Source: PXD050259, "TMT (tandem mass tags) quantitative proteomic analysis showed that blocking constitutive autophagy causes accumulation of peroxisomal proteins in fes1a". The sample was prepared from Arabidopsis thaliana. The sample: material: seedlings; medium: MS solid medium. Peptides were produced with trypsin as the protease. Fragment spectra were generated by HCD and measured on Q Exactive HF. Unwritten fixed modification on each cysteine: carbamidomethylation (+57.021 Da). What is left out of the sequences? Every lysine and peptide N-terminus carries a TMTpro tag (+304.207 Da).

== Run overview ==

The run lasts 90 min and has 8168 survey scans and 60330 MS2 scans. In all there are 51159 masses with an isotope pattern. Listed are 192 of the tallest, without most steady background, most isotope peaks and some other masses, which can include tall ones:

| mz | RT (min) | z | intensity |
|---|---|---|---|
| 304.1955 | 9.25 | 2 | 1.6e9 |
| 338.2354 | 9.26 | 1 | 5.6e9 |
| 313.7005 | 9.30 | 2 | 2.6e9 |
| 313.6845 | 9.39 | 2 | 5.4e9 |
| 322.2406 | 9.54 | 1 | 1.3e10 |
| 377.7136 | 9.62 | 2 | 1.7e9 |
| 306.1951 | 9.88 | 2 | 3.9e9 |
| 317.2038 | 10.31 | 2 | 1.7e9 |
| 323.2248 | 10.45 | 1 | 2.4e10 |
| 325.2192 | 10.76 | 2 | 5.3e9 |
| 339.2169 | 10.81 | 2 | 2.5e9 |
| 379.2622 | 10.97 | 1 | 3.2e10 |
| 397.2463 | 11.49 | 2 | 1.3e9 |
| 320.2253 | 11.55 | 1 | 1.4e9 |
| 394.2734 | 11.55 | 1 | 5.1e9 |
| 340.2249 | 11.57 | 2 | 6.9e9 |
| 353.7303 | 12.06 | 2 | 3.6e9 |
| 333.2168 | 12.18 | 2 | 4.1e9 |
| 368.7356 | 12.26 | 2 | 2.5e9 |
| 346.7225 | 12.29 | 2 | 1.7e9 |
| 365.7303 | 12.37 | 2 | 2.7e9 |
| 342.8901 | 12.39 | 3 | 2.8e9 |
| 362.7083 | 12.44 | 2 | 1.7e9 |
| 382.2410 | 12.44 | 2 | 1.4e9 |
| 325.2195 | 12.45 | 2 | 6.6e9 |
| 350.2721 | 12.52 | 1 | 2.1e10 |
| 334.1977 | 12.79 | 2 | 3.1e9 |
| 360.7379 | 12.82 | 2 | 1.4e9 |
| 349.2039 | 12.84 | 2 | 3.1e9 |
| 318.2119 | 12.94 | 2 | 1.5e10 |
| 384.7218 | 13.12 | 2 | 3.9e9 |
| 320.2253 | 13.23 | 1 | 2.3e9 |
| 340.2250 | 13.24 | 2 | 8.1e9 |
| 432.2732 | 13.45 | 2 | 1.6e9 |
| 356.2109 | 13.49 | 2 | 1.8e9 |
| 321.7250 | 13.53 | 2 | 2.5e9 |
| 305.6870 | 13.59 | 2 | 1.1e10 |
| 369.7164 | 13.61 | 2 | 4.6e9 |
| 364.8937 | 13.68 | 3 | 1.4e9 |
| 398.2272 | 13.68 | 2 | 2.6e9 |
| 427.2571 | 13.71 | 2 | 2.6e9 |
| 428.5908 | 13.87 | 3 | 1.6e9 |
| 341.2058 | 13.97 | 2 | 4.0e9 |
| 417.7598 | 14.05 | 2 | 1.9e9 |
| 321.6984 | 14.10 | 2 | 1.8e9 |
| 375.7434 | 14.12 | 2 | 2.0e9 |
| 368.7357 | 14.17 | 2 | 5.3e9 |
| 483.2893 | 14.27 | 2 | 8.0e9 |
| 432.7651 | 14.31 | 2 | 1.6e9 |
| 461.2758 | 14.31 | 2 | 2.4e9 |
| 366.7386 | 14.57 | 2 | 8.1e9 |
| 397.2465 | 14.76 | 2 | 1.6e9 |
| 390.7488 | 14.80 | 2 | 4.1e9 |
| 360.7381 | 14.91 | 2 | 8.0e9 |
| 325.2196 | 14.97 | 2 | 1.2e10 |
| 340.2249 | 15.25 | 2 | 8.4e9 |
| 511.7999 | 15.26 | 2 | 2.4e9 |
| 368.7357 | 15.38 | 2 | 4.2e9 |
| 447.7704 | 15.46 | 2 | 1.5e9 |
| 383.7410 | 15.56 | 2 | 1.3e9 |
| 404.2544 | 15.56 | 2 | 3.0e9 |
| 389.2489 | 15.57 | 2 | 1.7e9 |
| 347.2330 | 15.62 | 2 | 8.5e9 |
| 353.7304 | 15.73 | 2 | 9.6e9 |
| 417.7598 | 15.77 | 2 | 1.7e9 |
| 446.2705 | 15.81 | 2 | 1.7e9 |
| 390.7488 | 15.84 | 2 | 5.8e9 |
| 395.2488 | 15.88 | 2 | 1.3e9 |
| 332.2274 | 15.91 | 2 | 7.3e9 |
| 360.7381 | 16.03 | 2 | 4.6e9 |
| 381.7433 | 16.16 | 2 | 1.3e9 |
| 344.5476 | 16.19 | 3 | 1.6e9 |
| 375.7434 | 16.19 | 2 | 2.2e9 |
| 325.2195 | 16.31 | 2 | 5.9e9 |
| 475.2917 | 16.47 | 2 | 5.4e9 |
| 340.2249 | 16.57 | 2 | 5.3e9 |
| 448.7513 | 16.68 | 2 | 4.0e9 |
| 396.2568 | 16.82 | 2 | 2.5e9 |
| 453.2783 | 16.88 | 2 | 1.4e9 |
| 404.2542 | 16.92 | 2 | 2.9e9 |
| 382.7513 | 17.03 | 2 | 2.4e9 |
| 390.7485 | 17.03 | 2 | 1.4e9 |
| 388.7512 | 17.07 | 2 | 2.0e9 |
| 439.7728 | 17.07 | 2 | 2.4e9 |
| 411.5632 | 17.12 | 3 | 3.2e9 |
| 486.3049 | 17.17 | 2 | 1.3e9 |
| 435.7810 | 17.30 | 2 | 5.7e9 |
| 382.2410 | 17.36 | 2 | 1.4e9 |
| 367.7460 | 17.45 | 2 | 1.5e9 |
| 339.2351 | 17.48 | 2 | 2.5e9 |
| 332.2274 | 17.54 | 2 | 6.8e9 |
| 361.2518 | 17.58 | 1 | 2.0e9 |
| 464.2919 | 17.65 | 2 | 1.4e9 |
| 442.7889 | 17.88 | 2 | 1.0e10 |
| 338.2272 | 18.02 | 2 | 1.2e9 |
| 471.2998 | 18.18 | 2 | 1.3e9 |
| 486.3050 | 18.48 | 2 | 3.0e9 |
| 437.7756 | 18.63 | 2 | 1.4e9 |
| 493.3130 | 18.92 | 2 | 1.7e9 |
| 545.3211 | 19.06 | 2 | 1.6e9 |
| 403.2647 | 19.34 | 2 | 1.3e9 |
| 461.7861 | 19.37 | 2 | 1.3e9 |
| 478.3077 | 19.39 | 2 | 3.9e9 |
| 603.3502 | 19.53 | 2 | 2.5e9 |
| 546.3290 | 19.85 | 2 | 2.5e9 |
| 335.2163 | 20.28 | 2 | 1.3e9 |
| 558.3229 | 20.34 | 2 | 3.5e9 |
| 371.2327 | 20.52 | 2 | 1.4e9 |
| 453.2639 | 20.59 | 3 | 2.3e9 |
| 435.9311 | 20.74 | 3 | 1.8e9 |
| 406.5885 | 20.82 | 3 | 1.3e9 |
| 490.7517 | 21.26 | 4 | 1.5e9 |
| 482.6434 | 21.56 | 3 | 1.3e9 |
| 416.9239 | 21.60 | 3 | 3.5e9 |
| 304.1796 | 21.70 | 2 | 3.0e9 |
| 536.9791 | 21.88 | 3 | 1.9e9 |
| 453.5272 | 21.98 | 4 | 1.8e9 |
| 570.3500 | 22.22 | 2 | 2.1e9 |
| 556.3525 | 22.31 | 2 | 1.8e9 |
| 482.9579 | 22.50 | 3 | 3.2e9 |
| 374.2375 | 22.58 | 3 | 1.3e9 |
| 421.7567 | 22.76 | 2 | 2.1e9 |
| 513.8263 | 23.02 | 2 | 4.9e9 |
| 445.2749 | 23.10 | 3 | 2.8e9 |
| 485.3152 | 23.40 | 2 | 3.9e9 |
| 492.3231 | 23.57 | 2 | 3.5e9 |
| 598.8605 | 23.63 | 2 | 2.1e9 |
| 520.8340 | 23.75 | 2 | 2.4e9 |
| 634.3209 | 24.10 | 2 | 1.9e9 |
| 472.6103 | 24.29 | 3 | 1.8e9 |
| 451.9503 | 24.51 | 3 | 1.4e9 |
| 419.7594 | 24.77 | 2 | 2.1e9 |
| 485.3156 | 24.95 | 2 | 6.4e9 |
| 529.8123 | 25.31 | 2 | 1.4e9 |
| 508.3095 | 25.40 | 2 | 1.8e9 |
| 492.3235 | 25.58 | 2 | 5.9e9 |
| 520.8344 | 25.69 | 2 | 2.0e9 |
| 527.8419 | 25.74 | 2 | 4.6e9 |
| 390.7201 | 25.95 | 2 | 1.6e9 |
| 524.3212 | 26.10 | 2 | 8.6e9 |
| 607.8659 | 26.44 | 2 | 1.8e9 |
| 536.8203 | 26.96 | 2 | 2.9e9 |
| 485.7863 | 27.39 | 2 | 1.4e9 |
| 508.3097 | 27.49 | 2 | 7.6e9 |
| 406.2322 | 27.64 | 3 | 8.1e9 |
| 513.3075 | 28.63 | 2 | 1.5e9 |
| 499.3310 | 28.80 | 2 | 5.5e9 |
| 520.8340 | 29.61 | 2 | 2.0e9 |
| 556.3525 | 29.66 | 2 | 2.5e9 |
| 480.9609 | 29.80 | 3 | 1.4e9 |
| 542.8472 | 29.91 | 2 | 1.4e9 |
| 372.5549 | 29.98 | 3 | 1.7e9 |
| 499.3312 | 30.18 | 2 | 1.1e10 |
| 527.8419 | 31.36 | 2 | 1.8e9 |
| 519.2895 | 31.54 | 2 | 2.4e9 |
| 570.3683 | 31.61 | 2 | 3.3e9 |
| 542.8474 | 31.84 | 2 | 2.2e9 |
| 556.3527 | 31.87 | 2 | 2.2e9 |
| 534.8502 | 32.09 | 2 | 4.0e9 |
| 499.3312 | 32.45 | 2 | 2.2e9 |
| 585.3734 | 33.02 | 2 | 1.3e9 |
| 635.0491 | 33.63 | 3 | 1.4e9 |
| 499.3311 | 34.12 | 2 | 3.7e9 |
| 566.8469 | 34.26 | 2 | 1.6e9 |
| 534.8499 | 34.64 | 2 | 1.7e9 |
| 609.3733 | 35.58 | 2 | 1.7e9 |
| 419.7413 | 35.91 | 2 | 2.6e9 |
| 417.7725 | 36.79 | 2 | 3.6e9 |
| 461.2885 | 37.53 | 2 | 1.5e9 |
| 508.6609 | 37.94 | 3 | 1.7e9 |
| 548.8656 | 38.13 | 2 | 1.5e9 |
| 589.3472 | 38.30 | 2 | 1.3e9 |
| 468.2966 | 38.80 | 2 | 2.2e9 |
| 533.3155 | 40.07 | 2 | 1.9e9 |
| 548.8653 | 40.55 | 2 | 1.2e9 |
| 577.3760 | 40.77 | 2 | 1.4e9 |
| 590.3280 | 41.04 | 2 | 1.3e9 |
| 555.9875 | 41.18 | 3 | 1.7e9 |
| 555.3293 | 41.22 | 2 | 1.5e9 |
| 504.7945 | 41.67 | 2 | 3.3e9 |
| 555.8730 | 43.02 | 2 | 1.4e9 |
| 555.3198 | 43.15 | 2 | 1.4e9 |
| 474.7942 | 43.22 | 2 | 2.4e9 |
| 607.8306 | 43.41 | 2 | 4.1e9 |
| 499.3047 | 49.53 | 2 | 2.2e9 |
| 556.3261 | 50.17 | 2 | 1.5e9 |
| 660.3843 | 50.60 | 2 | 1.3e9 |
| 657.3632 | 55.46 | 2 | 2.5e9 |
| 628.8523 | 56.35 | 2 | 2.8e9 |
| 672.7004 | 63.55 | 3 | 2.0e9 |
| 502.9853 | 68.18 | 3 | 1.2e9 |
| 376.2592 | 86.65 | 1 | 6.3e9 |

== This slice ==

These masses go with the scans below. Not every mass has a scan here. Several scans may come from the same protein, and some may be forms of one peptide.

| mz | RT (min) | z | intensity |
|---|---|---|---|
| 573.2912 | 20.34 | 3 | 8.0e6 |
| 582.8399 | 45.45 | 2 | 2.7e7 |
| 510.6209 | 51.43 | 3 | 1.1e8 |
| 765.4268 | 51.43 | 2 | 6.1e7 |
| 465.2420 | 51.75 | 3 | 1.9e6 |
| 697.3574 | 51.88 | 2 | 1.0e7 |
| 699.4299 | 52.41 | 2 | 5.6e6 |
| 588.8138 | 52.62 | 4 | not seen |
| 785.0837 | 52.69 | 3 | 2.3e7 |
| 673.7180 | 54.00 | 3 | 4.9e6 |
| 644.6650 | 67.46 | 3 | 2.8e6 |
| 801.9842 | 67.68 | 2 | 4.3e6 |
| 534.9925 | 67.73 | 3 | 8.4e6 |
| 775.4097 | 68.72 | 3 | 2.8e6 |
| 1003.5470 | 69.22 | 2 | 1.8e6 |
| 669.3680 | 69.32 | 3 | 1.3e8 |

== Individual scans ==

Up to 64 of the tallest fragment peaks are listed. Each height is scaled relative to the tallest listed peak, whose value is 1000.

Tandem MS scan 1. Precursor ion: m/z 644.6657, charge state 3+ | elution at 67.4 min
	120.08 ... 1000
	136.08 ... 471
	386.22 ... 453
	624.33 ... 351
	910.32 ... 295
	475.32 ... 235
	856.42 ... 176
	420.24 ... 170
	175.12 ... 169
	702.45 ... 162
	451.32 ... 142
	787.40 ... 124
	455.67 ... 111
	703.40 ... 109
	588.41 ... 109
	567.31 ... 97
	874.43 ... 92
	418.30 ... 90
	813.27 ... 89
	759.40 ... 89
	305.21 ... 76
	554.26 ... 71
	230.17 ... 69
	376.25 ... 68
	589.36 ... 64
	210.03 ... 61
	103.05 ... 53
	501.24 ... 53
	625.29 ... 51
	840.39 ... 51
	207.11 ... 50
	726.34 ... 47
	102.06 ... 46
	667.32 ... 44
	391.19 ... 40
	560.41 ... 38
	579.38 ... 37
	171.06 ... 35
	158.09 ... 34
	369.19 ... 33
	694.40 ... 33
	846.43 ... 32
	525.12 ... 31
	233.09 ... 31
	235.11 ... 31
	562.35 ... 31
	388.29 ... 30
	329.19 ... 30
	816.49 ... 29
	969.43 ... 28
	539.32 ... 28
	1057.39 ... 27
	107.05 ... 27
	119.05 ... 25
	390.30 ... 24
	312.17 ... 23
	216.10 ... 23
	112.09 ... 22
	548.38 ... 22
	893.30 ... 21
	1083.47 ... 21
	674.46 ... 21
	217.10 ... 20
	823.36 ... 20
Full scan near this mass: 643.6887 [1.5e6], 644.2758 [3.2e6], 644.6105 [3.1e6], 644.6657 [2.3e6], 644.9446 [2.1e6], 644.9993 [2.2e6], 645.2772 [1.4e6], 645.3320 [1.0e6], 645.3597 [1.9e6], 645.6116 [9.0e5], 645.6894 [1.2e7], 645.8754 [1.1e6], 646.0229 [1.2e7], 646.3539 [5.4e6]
Call: LGLNFNENTAYTDR [99%]
Protein: P-loop containing nucleoside triphosphate hydrolases superfamily protein (EMB2765, Q8L5Y4)
Peak labels:
102.06  E immonium
112.09  R-NH3 immonium
120.08  F immonium
136.08  Y immonium
158.09  y1-NH3
175.12  y1
207.11  AY-CO internal
216.10  NT internal
235.11  AY internal
305.21  intact tag
390.30  a1
391.19  y3
418.30  b1
475.32  b2
554.26  y4
560.41  a3
588.41  b3
625.29  y5
674.46  a4
702.45  b4
726.34  y6
823.36  y7-NH3
840.39  y7
969.43  y8
1083.47  y9

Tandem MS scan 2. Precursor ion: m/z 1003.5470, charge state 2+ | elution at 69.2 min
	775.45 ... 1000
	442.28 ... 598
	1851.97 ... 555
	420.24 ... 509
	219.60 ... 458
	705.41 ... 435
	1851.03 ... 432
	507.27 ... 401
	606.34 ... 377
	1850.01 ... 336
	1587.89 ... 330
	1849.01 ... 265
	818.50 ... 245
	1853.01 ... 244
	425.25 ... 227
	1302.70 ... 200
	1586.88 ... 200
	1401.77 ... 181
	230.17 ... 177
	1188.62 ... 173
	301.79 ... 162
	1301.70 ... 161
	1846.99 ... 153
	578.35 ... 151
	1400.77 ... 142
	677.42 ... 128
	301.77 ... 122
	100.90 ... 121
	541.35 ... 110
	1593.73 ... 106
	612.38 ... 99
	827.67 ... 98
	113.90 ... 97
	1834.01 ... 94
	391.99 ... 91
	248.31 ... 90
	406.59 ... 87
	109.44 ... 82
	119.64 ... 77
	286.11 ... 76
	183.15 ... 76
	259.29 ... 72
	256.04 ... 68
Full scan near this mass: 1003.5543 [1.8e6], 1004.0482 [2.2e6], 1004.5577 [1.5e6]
Call: DSVVLSGGPDYAVPLGR [99%]
Protein: Peroxidase 12 (PER12, Q96520)
Peak labels:
420.24  b1
425.25  y4-NH3
442.28  y4
507.27  b2
541.35  y5
578.35  a3
606.34  b3
612.38  y6
677.42  a4
705.41  b4
775.45  y7
818.50  b5
1188.62  y12
1301.70  y13
1302.70  y13 isotope
1400.77  y14
1401.77  y14 isotope
1586.88  y16
1587.89  y16 isotope

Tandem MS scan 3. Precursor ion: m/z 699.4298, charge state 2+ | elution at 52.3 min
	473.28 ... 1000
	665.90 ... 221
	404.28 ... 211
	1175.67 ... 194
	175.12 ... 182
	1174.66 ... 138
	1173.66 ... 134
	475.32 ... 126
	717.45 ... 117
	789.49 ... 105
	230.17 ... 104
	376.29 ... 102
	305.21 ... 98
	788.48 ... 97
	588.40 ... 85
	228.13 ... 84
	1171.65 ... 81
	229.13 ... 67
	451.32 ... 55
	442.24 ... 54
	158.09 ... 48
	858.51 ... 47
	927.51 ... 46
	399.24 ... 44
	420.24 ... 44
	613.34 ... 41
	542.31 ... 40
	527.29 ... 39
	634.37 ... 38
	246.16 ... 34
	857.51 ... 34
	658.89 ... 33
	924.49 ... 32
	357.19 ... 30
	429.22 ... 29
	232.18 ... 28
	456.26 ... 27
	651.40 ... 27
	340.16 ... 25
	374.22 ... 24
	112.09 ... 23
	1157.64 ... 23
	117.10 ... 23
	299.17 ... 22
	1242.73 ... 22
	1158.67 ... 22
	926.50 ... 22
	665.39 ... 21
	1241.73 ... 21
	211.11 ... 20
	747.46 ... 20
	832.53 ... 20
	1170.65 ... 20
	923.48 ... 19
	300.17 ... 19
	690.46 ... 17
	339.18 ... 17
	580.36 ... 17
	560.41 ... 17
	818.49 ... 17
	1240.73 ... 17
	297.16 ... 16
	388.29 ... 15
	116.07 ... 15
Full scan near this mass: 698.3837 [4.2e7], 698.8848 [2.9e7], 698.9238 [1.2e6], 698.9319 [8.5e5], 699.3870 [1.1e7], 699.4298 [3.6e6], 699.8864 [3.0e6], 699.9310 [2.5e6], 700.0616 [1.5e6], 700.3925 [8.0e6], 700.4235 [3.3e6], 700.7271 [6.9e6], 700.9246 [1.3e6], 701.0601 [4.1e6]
Call: DLTIAEK [65%]; else another sequence or form [35%]
Protein: P-loop containing nucleoside triphosphate hydrolases superfamily protein (EMB2765, Q8L5Y4), if the peptide is right
Peak labels:
305.21  intact tag
420.24  b1
451.32  y1
580.36  y2
634.37  b3
651.40  y3
747.46  b4
818.49  b5

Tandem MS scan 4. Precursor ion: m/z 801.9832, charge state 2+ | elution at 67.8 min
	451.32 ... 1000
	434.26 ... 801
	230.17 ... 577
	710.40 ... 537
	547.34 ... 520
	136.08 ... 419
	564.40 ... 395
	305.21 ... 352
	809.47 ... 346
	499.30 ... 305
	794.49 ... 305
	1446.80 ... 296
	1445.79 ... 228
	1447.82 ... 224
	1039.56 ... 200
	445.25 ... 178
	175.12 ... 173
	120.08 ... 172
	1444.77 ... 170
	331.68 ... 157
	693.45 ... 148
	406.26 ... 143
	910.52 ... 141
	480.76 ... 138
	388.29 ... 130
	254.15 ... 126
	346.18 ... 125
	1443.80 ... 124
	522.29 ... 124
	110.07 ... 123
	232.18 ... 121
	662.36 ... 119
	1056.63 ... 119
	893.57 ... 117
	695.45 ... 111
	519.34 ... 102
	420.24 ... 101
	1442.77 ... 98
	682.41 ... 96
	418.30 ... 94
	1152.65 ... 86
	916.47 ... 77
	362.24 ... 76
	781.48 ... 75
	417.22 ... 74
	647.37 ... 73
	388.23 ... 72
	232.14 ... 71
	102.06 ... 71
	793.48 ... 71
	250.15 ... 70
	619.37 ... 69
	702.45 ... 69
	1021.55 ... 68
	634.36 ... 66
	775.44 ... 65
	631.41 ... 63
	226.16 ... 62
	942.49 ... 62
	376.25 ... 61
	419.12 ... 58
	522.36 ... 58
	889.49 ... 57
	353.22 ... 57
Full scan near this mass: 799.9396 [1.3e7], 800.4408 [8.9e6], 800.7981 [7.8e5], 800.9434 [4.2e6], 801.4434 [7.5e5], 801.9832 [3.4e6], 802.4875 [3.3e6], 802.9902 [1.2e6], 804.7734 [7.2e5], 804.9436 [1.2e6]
Call: EIYVTELK [99%]
Protein: P-loop containing nucleoside triphosphate hydrolases superfamily protein (EMB2765, Q8L5Y4)
Peak labels:
102.06  E immonium
136.08  Y immonium
305.21  intact tag
406.26  a1
434.26  b1
451.32  y1
519.34  a2
547.34  b2
564.40  y2
682.41  a3
693.45  y3
710.40  b3
781.48  a4
794.49  y4
809.47  b4
893.57  y5
910.52  b5
1021.55  b6-H2O
1039.56  b6
1056.63  y6
1152.65  b7

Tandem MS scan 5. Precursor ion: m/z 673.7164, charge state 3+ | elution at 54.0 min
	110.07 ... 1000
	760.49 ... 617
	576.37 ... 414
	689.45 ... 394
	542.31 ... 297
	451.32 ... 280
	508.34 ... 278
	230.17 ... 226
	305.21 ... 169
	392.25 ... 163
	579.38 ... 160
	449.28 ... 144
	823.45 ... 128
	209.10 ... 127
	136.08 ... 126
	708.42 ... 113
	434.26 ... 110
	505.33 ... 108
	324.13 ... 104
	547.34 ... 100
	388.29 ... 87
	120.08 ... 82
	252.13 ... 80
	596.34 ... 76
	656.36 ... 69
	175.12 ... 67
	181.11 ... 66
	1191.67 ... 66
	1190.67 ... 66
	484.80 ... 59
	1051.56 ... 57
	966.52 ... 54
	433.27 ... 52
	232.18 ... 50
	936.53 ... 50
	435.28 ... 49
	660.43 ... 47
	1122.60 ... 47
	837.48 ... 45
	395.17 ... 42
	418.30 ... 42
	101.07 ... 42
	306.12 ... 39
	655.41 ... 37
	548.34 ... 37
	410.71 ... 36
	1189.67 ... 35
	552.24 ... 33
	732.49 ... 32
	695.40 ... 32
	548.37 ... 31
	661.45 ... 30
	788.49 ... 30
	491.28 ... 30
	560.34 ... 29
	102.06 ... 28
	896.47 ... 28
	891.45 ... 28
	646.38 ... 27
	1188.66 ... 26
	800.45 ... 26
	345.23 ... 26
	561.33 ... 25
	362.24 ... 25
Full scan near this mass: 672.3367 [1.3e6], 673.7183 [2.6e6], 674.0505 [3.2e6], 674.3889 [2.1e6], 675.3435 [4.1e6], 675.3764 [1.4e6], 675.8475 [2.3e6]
Call: no peptide assigned

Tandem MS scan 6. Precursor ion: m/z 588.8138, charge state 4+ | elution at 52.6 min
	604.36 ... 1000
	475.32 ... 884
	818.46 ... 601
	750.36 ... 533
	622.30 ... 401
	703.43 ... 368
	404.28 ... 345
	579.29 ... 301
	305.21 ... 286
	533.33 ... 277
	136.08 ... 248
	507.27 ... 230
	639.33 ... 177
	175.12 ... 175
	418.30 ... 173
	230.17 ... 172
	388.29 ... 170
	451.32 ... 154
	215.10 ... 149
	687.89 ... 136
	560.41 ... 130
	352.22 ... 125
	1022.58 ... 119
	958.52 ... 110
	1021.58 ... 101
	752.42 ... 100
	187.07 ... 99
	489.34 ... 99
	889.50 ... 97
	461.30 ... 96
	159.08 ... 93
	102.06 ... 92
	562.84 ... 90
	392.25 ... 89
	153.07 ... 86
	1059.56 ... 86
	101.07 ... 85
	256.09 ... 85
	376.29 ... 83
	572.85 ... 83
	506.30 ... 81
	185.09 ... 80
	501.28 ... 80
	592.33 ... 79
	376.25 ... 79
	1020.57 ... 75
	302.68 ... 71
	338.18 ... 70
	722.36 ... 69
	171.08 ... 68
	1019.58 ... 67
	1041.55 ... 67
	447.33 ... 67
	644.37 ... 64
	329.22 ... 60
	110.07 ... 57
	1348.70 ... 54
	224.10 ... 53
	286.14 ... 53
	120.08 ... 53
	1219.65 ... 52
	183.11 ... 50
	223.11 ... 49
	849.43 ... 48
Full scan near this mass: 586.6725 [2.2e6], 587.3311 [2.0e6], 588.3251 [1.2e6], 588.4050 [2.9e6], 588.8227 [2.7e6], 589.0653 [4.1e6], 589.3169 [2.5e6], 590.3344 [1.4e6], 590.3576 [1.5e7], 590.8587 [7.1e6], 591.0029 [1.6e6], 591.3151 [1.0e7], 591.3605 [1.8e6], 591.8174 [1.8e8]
Call: SDDQVESYIKPSYGR [99%]
Protein: Uncharacterized protein At5g39570 (At5g39570, Q9FKA5)
Peak labels:
101.07  Q immonium
102.06  E immonium
136.08  Y immonium
175.12  y1
305.21  intact tag
392.25  b1
506.30  y6++
507.27  b2
562.84  y7++
579.29  y5
622.30  b3
644.37  y8++
687.89  y9++
722.36  a4
750.36  b4
752.42  y10++
849.43  b5

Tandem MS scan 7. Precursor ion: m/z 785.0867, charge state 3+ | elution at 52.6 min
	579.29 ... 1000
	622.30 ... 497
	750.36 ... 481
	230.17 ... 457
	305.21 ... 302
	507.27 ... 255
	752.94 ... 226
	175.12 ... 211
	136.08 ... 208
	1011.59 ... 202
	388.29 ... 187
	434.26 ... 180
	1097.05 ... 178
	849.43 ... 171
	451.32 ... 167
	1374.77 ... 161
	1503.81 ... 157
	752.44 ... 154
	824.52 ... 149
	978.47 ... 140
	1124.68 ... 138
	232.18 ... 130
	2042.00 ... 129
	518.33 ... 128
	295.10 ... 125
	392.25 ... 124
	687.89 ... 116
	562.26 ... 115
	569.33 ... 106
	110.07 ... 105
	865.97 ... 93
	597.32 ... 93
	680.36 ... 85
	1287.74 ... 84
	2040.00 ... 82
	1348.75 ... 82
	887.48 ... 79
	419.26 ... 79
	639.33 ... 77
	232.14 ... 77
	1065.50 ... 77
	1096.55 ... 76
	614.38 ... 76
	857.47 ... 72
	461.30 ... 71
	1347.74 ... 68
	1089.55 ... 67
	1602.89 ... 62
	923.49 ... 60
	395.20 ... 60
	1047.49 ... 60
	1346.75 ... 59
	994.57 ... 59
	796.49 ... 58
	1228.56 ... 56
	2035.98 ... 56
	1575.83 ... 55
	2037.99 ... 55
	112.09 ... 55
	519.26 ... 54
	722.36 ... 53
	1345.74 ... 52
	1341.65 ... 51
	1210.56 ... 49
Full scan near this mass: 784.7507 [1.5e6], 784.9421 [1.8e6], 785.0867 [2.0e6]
Call: SDDQVESYIKPSYGR selected as M+1 [99%]
Protein: Uncharacterized protein At5g39570 (At5g39570, Q9FKA5)
Peak labels:
112.09  R-NH3 immonium
136.08  Y immonium
175.12  y1
232.14  y2
305.21  intact tag
392.25  b1
395.20  y3
507.27  b2
562.26  y5-NH3
579.29  y5
622.30  b3
687.89  y9++
722.36  a4
750.36  b4
796.49  SYIK internal
849.43  b5
857.47  y12-NH3++
865.97  y12++
887.48  b10++
923.49  y13++
978.47  b6
994.57  y6-NH3
1011.59  y6
1047.49  b7-H2O
1065.50  b7
1124.68  y7
1210.56  b8-H2O
1228.56  b8
1287.74  y8
1341.65  b9
1374.77  y9
1503.81  y10
1602.89  y11

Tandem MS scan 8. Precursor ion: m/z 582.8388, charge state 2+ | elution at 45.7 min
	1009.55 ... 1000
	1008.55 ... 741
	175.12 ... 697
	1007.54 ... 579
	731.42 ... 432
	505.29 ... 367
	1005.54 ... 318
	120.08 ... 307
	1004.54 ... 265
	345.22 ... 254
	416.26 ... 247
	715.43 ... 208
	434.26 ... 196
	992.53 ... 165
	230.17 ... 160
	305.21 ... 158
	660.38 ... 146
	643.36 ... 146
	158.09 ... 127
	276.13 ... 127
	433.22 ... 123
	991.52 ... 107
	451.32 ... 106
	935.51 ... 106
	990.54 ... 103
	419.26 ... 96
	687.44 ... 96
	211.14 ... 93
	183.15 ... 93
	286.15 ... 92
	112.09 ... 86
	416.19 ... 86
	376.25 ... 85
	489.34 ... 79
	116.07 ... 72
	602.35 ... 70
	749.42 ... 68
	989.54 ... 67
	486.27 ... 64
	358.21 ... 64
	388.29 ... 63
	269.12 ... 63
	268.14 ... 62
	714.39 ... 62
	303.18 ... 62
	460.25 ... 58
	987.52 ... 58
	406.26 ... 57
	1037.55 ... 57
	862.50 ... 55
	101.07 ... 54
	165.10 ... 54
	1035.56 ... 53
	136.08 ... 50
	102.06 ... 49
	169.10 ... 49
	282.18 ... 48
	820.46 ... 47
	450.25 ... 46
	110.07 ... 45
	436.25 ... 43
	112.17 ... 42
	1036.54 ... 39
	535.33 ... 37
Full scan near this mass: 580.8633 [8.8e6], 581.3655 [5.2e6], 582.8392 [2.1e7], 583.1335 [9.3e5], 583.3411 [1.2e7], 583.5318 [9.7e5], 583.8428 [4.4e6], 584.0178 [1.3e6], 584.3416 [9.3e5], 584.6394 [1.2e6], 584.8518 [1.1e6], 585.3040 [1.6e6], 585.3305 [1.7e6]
Call: EAPIFQR [99%]
Protein: P-loop containing nucleoside triphosphate hydrolases superfamily protein (EMB2765, Q8L5Y4)
Peak labels:
101.07  Q immonium
102.06  E immonium
112.09  R-NH3 immonium
120.08  F immonium
158.09  y1-NH3
175.12  y1
282.18  API internal
286.15  y2-NH3
303.18  y2
305.21  intact tag
358.21  PIF internal
406.26  a1
433.22  y3-NH3
434.26  b1
450.25  y3
486.27  PIFQ internal
505.29  b2
602.35  b3
643.36  y5-NH3
660.38  y5
687.44  a4
715.43  b4
731.42  y6
862.50  b5

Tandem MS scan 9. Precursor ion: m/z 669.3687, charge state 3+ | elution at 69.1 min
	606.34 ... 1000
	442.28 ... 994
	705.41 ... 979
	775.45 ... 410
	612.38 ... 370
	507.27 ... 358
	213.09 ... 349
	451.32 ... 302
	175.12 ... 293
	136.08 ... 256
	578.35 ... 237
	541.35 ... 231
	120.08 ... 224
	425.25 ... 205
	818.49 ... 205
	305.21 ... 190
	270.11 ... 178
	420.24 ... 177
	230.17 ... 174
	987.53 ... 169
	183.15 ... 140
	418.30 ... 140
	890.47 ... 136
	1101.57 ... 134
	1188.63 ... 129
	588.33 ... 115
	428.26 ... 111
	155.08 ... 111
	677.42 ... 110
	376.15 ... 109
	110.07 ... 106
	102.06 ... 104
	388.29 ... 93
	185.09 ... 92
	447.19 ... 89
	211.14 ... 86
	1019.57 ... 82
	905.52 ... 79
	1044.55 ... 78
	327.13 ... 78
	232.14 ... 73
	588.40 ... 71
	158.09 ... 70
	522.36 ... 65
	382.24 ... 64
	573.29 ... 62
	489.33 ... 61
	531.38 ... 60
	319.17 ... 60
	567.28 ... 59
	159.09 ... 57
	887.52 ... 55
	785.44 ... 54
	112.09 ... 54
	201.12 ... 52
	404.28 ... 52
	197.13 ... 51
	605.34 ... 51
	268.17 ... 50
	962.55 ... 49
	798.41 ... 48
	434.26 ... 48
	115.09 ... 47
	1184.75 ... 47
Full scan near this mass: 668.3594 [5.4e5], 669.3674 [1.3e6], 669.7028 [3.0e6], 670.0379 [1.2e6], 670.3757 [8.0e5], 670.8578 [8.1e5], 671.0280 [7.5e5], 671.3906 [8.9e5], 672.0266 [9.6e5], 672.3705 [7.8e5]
Same neutral mass as scan 2, at another charge and at about the same time. The peaks in common include scan 2's b2, b3, b4, b5, y4, y5, y6 and y7.
Call: DSVVLSGGPDYAVPLGR [99%]
Protein: Peroxidase 12 (PER12, Q96520)
Peak labels:
112.09  R-NH3 immonium
136.08  Y immonium
155.08  GP internal
158.09  y1-NH3
175.12  y1
183.15  PL-CO internal
185.09  PD-CO internal
197.13  VP internal
201.12  LS internal
211.14  PL internal
213.09  PD internal
232.14  y2
268.17  AVP internal
270.11  GPD internal
305.21  intact tag
327.13  GGPD internal
376.15  PDY internal
420.24  b1
425.25  y4-NH3
442.28  y4
447.19  PDYA internal
507.27  b2
541.35  y5
578.35  a3
588.33  b3-H2O
606.34  b3
612.38  y6
677.42  a4
705.41  b4
775.45  y7
818.49  b5
887.52  b6-H2O
890.47  y8
905.52  b6
962.55  b7
987.53  y9
1019.57  b8
1044.55  y10
1101.57  y11

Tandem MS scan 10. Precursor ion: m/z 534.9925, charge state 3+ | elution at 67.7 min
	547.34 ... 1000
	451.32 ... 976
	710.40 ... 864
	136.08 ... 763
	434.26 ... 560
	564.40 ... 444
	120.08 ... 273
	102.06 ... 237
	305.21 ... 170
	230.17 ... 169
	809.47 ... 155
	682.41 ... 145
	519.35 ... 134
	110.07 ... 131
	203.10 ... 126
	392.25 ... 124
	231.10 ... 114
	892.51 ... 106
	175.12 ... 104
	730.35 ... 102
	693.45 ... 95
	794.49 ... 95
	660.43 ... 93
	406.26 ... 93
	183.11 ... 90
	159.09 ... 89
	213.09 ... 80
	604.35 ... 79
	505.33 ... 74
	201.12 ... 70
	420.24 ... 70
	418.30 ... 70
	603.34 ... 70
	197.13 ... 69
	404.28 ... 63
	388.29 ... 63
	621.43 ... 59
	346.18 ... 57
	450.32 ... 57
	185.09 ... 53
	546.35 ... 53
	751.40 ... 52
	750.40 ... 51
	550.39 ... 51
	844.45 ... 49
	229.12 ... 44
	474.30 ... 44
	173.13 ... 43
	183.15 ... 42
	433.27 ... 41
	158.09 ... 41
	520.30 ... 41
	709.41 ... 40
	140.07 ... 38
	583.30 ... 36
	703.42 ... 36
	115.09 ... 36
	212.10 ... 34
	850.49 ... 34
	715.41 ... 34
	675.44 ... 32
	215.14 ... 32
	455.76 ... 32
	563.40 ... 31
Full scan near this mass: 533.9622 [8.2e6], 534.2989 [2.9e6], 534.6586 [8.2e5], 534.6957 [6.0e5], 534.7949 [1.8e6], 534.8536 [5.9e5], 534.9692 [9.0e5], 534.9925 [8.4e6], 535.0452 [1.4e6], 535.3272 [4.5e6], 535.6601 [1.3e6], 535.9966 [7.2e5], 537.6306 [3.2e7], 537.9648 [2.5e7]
The same neutral mass as scan 4, at another charge and at about the same time. Shared peaks include that scan's b1, b2, b3, b4, y1, y2, y3 and y4.
Call: EIYVTELK [99%]
Protein: P-loop containing nucleoside triphosphate hydrolases superfamily protein (EMB2765, Q8L5Y4)
Peak labels:
102.06  E immonium
136.08  Y immonium
173.13  VT-CO internal
183.11  VT-H2O internal
201.12  VT internal
203.10  TE-CO internal
213.09  TE-H2O internal
231.10  TE internal
305.21  intact tag
406.26  a1
434.26  b1
451.32  y1
519.35  a2
520.30  y6-NH3++
547.34  b2
564.40  y2
675.44  y3-H2O
682.41  a3
693.45  y3
710.40  b3
794.49  y4
809.47  b4
892.51  b5-H2O

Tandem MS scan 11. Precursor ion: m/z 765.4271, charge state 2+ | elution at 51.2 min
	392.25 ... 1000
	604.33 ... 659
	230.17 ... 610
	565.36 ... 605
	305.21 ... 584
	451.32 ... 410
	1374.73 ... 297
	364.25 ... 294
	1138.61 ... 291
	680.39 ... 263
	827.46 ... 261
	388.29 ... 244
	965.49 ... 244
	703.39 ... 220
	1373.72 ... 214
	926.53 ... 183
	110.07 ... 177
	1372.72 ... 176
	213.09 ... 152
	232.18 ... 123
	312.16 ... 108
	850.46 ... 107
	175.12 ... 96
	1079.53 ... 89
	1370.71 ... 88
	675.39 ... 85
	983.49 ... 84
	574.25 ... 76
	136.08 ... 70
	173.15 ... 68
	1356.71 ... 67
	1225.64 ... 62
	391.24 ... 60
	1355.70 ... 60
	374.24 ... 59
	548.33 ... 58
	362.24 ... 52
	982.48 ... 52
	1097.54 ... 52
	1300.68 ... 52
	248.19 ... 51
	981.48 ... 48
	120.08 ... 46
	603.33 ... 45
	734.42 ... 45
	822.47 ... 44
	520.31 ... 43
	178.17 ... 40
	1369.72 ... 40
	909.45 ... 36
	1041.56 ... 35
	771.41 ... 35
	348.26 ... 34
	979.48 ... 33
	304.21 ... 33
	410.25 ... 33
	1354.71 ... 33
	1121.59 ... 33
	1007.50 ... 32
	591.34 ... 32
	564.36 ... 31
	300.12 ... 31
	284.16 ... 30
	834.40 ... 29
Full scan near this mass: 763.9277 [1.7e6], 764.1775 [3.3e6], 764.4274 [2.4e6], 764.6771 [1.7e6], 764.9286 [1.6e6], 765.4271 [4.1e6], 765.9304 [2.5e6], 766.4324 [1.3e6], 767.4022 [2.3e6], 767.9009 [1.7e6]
Call: SPDVFDNK [99%]
Protein: Peroxidase 12 (PER12, Q96520)
Peak labels:
120.08  F immonium
213.09  PD internal
305.21  intact tag
312.16  PDV internal
364.25  a1
392.25  b1
451.32  y1
548.33  y2-NH3
565.36  y2
574.25  PDVFD internal
604.33  b3
680.39  y3
703.39  b4
822.47  a5
827.46  y4
850.46  b5
926.53  y5
965.49  b6
1041.56  y6
1079.53  b7
1121.59  y7-NH3
1138.61  y7

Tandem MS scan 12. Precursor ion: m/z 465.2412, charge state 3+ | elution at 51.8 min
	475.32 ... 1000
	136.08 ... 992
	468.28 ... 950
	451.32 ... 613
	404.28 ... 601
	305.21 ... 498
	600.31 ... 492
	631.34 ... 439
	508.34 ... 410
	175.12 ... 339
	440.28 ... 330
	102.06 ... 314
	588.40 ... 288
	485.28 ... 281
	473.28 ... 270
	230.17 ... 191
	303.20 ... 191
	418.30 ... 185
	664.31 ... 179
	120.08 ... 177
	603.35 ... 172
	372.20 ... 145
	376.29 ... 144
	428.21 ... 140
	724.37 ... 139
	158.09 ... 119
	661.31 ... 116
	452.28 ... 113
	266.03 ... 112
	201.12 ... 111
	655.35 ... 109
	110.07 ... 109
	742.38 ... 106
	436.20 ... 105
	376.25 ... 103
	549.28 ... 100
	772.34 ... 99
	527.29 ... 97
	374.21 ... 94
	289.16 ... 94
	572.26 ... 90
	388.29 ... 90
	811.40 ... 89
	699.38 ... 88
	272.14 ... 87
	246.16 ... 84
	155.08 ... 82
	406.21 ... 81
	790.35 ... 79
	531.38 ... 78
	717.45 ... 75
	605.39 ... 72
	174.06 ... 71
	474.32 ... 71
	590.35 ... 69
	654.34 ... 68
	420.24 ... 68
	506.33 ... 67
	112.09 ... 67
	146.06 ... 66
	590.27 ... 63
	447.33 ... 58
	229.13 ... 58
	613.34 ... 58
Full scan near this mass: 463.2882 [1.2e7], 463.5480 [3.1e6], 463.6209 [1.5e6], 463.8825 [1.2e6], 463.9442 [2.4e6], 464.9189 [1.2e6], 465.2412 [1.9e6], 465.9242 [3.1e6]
Call: YYVDLM(+15.99)NR [99%]
Protein: Peroxidase 12 (PER12, Q96520)
Peak labels:
112.09  R-NH3 immonium
136.08  Y immonium
158.09  y1-NH3
175.12  y1
272.14  y2-NH3
289.16  y2
305.21  intact tag
372.20  y3-CH4SO
436.20  y3
440.28  a1
468.28  b1
485.28  y4-CH4SO
549.28  y4
600.31  y5-CH4SO
603.35  a2
631.34  b2
664.31  y5
699.38  y6-CH4SO

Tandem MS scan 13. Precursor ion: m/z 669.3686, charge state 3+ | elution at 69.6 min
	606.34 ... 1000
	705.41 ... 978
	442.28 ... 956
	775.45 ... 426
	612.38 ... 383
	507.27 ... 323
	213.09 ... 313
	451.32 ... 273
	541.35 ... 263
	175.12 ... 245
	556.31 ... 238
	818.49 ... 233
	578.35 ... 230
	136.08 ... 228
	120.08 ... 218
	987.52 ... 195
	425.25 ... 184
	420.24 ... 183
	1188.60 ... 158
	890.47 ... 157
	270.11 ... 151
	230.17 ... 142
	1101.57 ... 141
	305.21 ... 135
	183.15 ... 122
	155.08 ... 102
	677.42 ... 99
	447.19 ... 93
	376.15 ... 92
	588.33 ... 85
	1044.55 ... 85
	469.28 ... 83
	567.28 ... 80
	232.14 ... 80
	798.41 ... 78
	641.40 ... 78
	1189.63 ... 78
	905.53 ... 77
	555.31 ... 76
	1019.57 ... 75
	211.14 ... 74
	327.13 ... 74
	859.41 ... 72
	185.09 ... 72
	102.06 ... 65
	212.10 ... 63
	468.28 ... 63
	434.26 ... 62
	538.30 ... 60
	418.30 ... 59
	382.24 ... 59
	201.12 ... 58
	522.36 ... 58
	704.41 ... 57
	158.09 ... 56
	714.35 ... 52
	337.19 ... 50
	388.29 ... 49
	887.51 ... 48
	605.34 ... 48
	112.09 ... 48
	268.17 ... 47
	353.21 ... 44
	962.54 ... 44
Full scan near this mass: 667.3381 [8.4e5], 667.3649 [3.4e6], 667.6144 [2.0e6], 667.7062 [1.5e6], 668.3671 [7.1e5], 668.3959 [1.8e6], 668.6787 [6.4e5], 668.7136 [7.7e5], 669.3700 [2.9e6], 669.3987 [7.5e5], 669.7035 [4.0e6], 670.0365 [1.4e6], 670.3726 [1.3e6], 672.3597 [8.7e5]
The same precursor as scan 9. Shared peaks include that scan's y4, y5, y6, y7, y8, y9, y10 and y11.
Call: DSVVLSGGPDYAVPLGR [99%]
Protein: Peroxidase 12 (PER12, Q96520)
Peak labels:
112.09  R-NH3 immonium
136.08  Y immonium
155.08  GP internal
158.09  y1-NH3
175.12  y1
183.15  PL-CO internal
185.09  PD-CO internal
201.12  LS internal
211.14  PL internal
212.10  GGP internal
213.09  PD internal
232.14  y2
268.17  AVP internal
270.11  GPD internal
305.21  intact tag
327.13  GGPD internal
376.15  PDY internal
420.24  b1
425.25  y4-NH3
442.28  y4
447.19  PDYA internal
507.27  b2
541.35  y5
578.35  a3
588.33  b3-H2O
606.34  b3
612.38  y6
677.42  a4
705.41  b4
775.45  y7
818.49  b5
887.51  b6-H2O
890.47  y8
905.53  b6
962.54  b7
987.52  y9
1019.57  b8
1044.55  y10
1101.57  y11
1188.60  y12

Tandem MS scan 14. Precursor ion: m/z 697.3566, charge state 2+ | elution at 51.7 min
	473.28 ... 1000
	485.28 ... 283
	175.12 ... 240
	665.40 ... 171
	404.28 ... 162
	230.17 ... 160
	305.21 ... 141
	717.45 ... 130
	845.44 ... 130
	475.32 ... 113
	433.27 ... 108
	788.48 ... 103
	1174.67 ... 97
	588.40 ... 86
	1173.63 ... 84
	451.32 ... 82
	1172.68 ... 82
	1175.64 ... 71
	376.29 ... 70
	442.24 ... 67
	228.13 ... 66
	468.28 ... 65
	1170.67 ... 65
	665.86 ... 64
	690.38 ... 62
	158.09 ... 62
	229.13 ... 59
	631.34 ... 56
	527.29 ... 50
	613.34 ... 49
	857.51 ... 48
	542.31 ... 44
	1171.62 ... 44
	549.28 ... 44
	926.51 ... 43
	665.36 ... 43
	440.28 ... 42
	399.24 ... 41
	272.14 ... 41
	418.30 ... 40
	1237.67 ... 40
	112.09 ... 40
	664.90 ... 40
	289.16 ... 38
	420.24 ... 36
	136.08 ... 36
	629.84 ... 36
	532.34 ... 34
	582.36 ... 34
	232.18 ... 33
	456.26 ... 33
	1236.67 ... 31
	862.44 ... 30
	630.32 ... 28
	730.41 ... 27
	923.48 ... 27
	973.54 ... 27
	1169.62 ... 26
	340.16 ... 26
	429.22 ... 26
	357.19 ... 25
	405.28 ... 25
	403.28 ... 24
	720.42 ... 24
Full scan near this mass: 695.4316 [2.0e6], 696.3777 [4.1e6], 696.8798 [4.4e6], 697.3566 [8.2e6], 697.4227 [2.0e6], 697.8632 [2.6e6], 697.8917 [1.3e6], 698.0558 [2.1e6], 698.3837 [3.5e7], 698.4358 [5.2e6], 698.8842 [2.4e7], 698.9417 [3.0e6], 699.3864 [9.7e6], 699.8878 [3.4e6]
The same neutral mass as scan 12, at another charge and at about the same time. The peaks in common include scan 12's b1, b2, y1, y2 and y4.
Call: YYVDLM(+15.99)NR [99%]
Protein: Peroxidase 12 (PER12, Q96520)
Peak labels:
112.09  R-NH3 immonium
136.08  Y immonium
158.09  y1-NH3
175.12  y1
272.14  y2-NH3
289.16  y2
305.21  intact tag
440.28  a1
468.28  b1
485.28  y4-CH4SO
549.28  y4
631.34  b2
665.36  precursor-CH4SO++
665.86  precursor-CH4SO++ isotope
730.41  b3
845.44  b4
862.44  y7-CH4SO

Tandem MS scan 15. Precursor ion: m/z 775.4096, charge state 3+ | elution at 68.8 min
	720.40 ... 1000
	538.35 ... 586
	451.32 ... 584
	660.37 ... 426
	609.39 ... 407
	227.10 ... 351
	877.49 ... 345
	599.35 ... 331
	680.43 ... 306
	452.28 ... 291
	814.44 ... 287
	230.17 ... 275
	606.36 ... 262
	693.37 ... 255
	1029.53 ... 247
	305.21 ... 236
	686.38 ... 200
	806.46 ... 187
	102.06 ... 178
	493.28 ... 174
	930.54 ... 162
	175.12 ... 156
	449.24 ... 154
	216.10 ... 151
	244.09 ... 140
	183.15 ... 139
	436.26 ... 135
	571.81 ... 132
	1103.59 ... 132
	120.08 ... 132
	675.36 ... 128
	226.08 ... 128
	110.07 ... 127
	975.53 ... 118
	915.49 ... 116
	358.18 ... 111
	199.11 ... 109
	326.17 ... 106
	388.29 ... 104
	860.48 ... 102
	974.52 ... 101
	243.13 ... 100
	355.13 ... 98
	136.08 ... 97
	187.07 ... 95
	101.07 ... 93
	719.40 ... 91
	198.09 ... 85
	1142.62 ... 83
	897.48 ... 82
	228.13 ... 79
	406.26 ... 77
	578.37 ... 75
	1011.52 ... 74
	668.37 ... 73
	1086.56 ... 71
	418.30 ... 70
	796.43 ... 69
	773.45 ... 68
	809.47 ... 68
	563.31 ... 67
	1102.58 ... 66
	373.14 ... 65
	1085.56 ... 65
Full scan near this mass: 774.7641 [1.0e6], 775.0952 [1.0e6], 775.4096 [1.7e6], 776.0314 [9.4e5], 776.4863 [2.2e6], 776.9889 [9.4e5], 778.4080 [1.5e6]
Call: FFSQTNLEENEAASK selected as M+1 [98%]
Protein: Probable pectin methylesterase CGR3 (CGR3, Q0WPN7)
Peak labels:
101.07  Q immonium
102.06  E immonium
120.08  F immonium
305.21  intact tag
355.13  EEN-H2O internal
373.14  EEN internal
451.32  y1
452.28  b1
538.35  y2
599.35  b2
609.39  y3
668.37  b3-H2O
680.43  y4
686.38  b3
796.43  b4-H2O
809.47  y5
814.44  b4
897.48  b5-H2O
915.49  b5
1011.52  b6-H2O
1029.53  b6
1142.62  b7

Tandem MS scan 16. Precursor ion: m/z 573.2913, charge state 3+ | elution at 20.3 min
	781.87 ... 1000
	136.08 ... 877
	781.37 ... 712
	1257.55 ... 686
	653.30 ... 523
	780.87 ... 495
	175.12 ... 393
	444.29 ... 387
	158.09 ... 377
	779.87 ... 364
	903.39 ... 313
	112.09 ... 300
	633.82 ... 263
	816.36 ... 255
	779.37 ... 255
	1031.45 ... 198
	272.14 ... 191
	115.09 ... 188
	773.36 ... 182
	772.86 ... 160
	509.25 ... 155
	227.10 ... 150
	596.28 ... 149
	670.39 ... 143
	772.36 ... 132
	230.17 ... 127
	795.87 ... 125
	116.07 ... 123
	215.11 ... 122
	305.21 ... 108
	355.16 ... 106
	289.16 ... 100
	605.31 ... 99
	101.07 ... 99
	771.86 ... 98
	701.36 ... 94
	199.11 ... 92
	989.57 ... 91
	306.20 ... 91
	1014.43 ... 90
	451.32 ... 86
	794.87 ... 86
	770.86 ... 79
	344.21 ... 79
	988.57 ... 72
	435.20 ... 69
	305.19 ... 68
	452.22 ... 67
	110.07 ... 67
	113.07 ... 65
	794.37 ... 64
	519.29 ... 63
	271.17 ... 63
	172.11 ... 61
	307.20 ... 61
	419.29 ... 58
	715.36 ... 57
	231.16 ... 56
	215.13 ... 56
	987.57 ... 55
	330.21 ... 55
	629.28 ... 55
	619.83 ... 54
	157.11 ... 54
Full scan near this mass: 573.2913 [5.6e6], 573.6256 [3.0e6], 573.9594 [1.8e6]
Call: RPEQSYGSGYGGR [99%]
Protein: Uncharacterized protein At5g39570 (At5g39570, Q9FKA5)
Peak labels:
101.07  Q immonium
112.09  R-NH3 immonium
136.08  Y immonium
157.11  y1-H2O
158.09  y1-NH3
175.12  y1
199.11  PE-CO internal
215.11  y2-NH3
227.10  PE internal
231.16  b1++
271.17  b2-NH3++
272.14  y3-NH3
289.16  y3
305.21  intact tag
344.21  b3++
355.16  PEQ internal
435.20  y4-NH3
452.22  y4
509.25  y5
596.28  y6
605.31  b8++
629.28  y12++
633.82  b9++
653.30  y7
670.39  b3-NH3
715.36  b10++
816.36  y8
903.39  y9
1014.43  y10-NH3
1031.45  y10
1257.55  y12

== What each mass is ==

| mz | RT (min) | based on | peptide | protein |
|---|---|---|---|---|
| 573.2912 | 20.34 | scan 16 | RPEQSYGSGYGGR | At5g39570 |
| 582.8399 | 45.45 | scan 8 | EAPIFQR | P-loop containing nucleoside triphosphate hydrolases superfamily protein (Q8L5Y4) |
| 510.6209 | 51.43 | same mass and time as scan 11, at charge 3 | SPDVFDNK | PER12 |
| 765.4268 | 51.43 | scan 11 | SPDVFDNK | PER12 |
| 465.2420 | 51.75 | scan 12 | YYVDLM(+15.99)NR | PER12 |
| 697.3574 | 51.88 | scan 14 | YYVDLM(+15.99)NR | PER12 |
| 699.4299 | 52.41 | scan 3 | DLTIAEK (uncertain) | P-loop containing nucleoside triphosphate hydrolases superfamily protein (Q8L5Y4), if the peptide is right |
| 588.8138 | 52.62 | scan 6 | SDDQVESYIKPSYGR | At5g39570 |
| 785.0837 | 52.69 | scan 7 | SDDQVESYIKPSYGR selected as M+1 | At5g39570 |
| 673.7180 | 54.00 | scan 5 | not assigned | - |
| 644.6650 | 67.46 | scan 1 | LGLNFNENTAYTDR | P-loop containing nucleoside triphosphate hydrolases superfamily protein (Q8L5Y4) |
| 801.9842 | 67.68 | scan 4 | EIYVTELK | P-loop containing nucleoside triphosphate hydrolases superfamily protein (Q8L5Y4) |
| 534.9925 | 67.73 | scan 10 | EIYVTELK | P-loop containing nucleoside triphosphate hydrolases superfamily protein (Q8L5Y4) |
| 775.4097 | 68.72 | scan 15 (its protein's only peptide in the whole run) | FFSQTNLEENEAASK selected as M+1 | CGR3 (rests on one peptide) |
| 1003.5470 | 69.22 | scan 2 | DSVVLSGGPDYAVPLGR | PER12 |
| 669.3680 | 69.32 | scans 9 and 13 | DSVVLSGGPDYAVPLGR | PER12 |

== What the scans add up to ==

- Scans 1, 4, 8 and 10: 3 peptides of P-loop containing nucleoside triphosphate hydrolases superfamily protein (EMB2765, Q8L5Y4). These scans cover residues 82-89, 1223-1229 and 1391-1404 of its 1509 residues. Scan 3 may belong here too.
- Scans 2, 9, 11, 12, 13 and 14: 3 peptides of Peroxidase 12 (PER12, Q96520). These scans cover residues 150-166 and 262-277 of its 358 residues.
- Scans 6, 7 and 16: 2 peptides of Uncharacterized protein At5g39570 (At5g39570, Q9FKA5). These scans cover residues 139-151 and 276-290 of its 381 residues.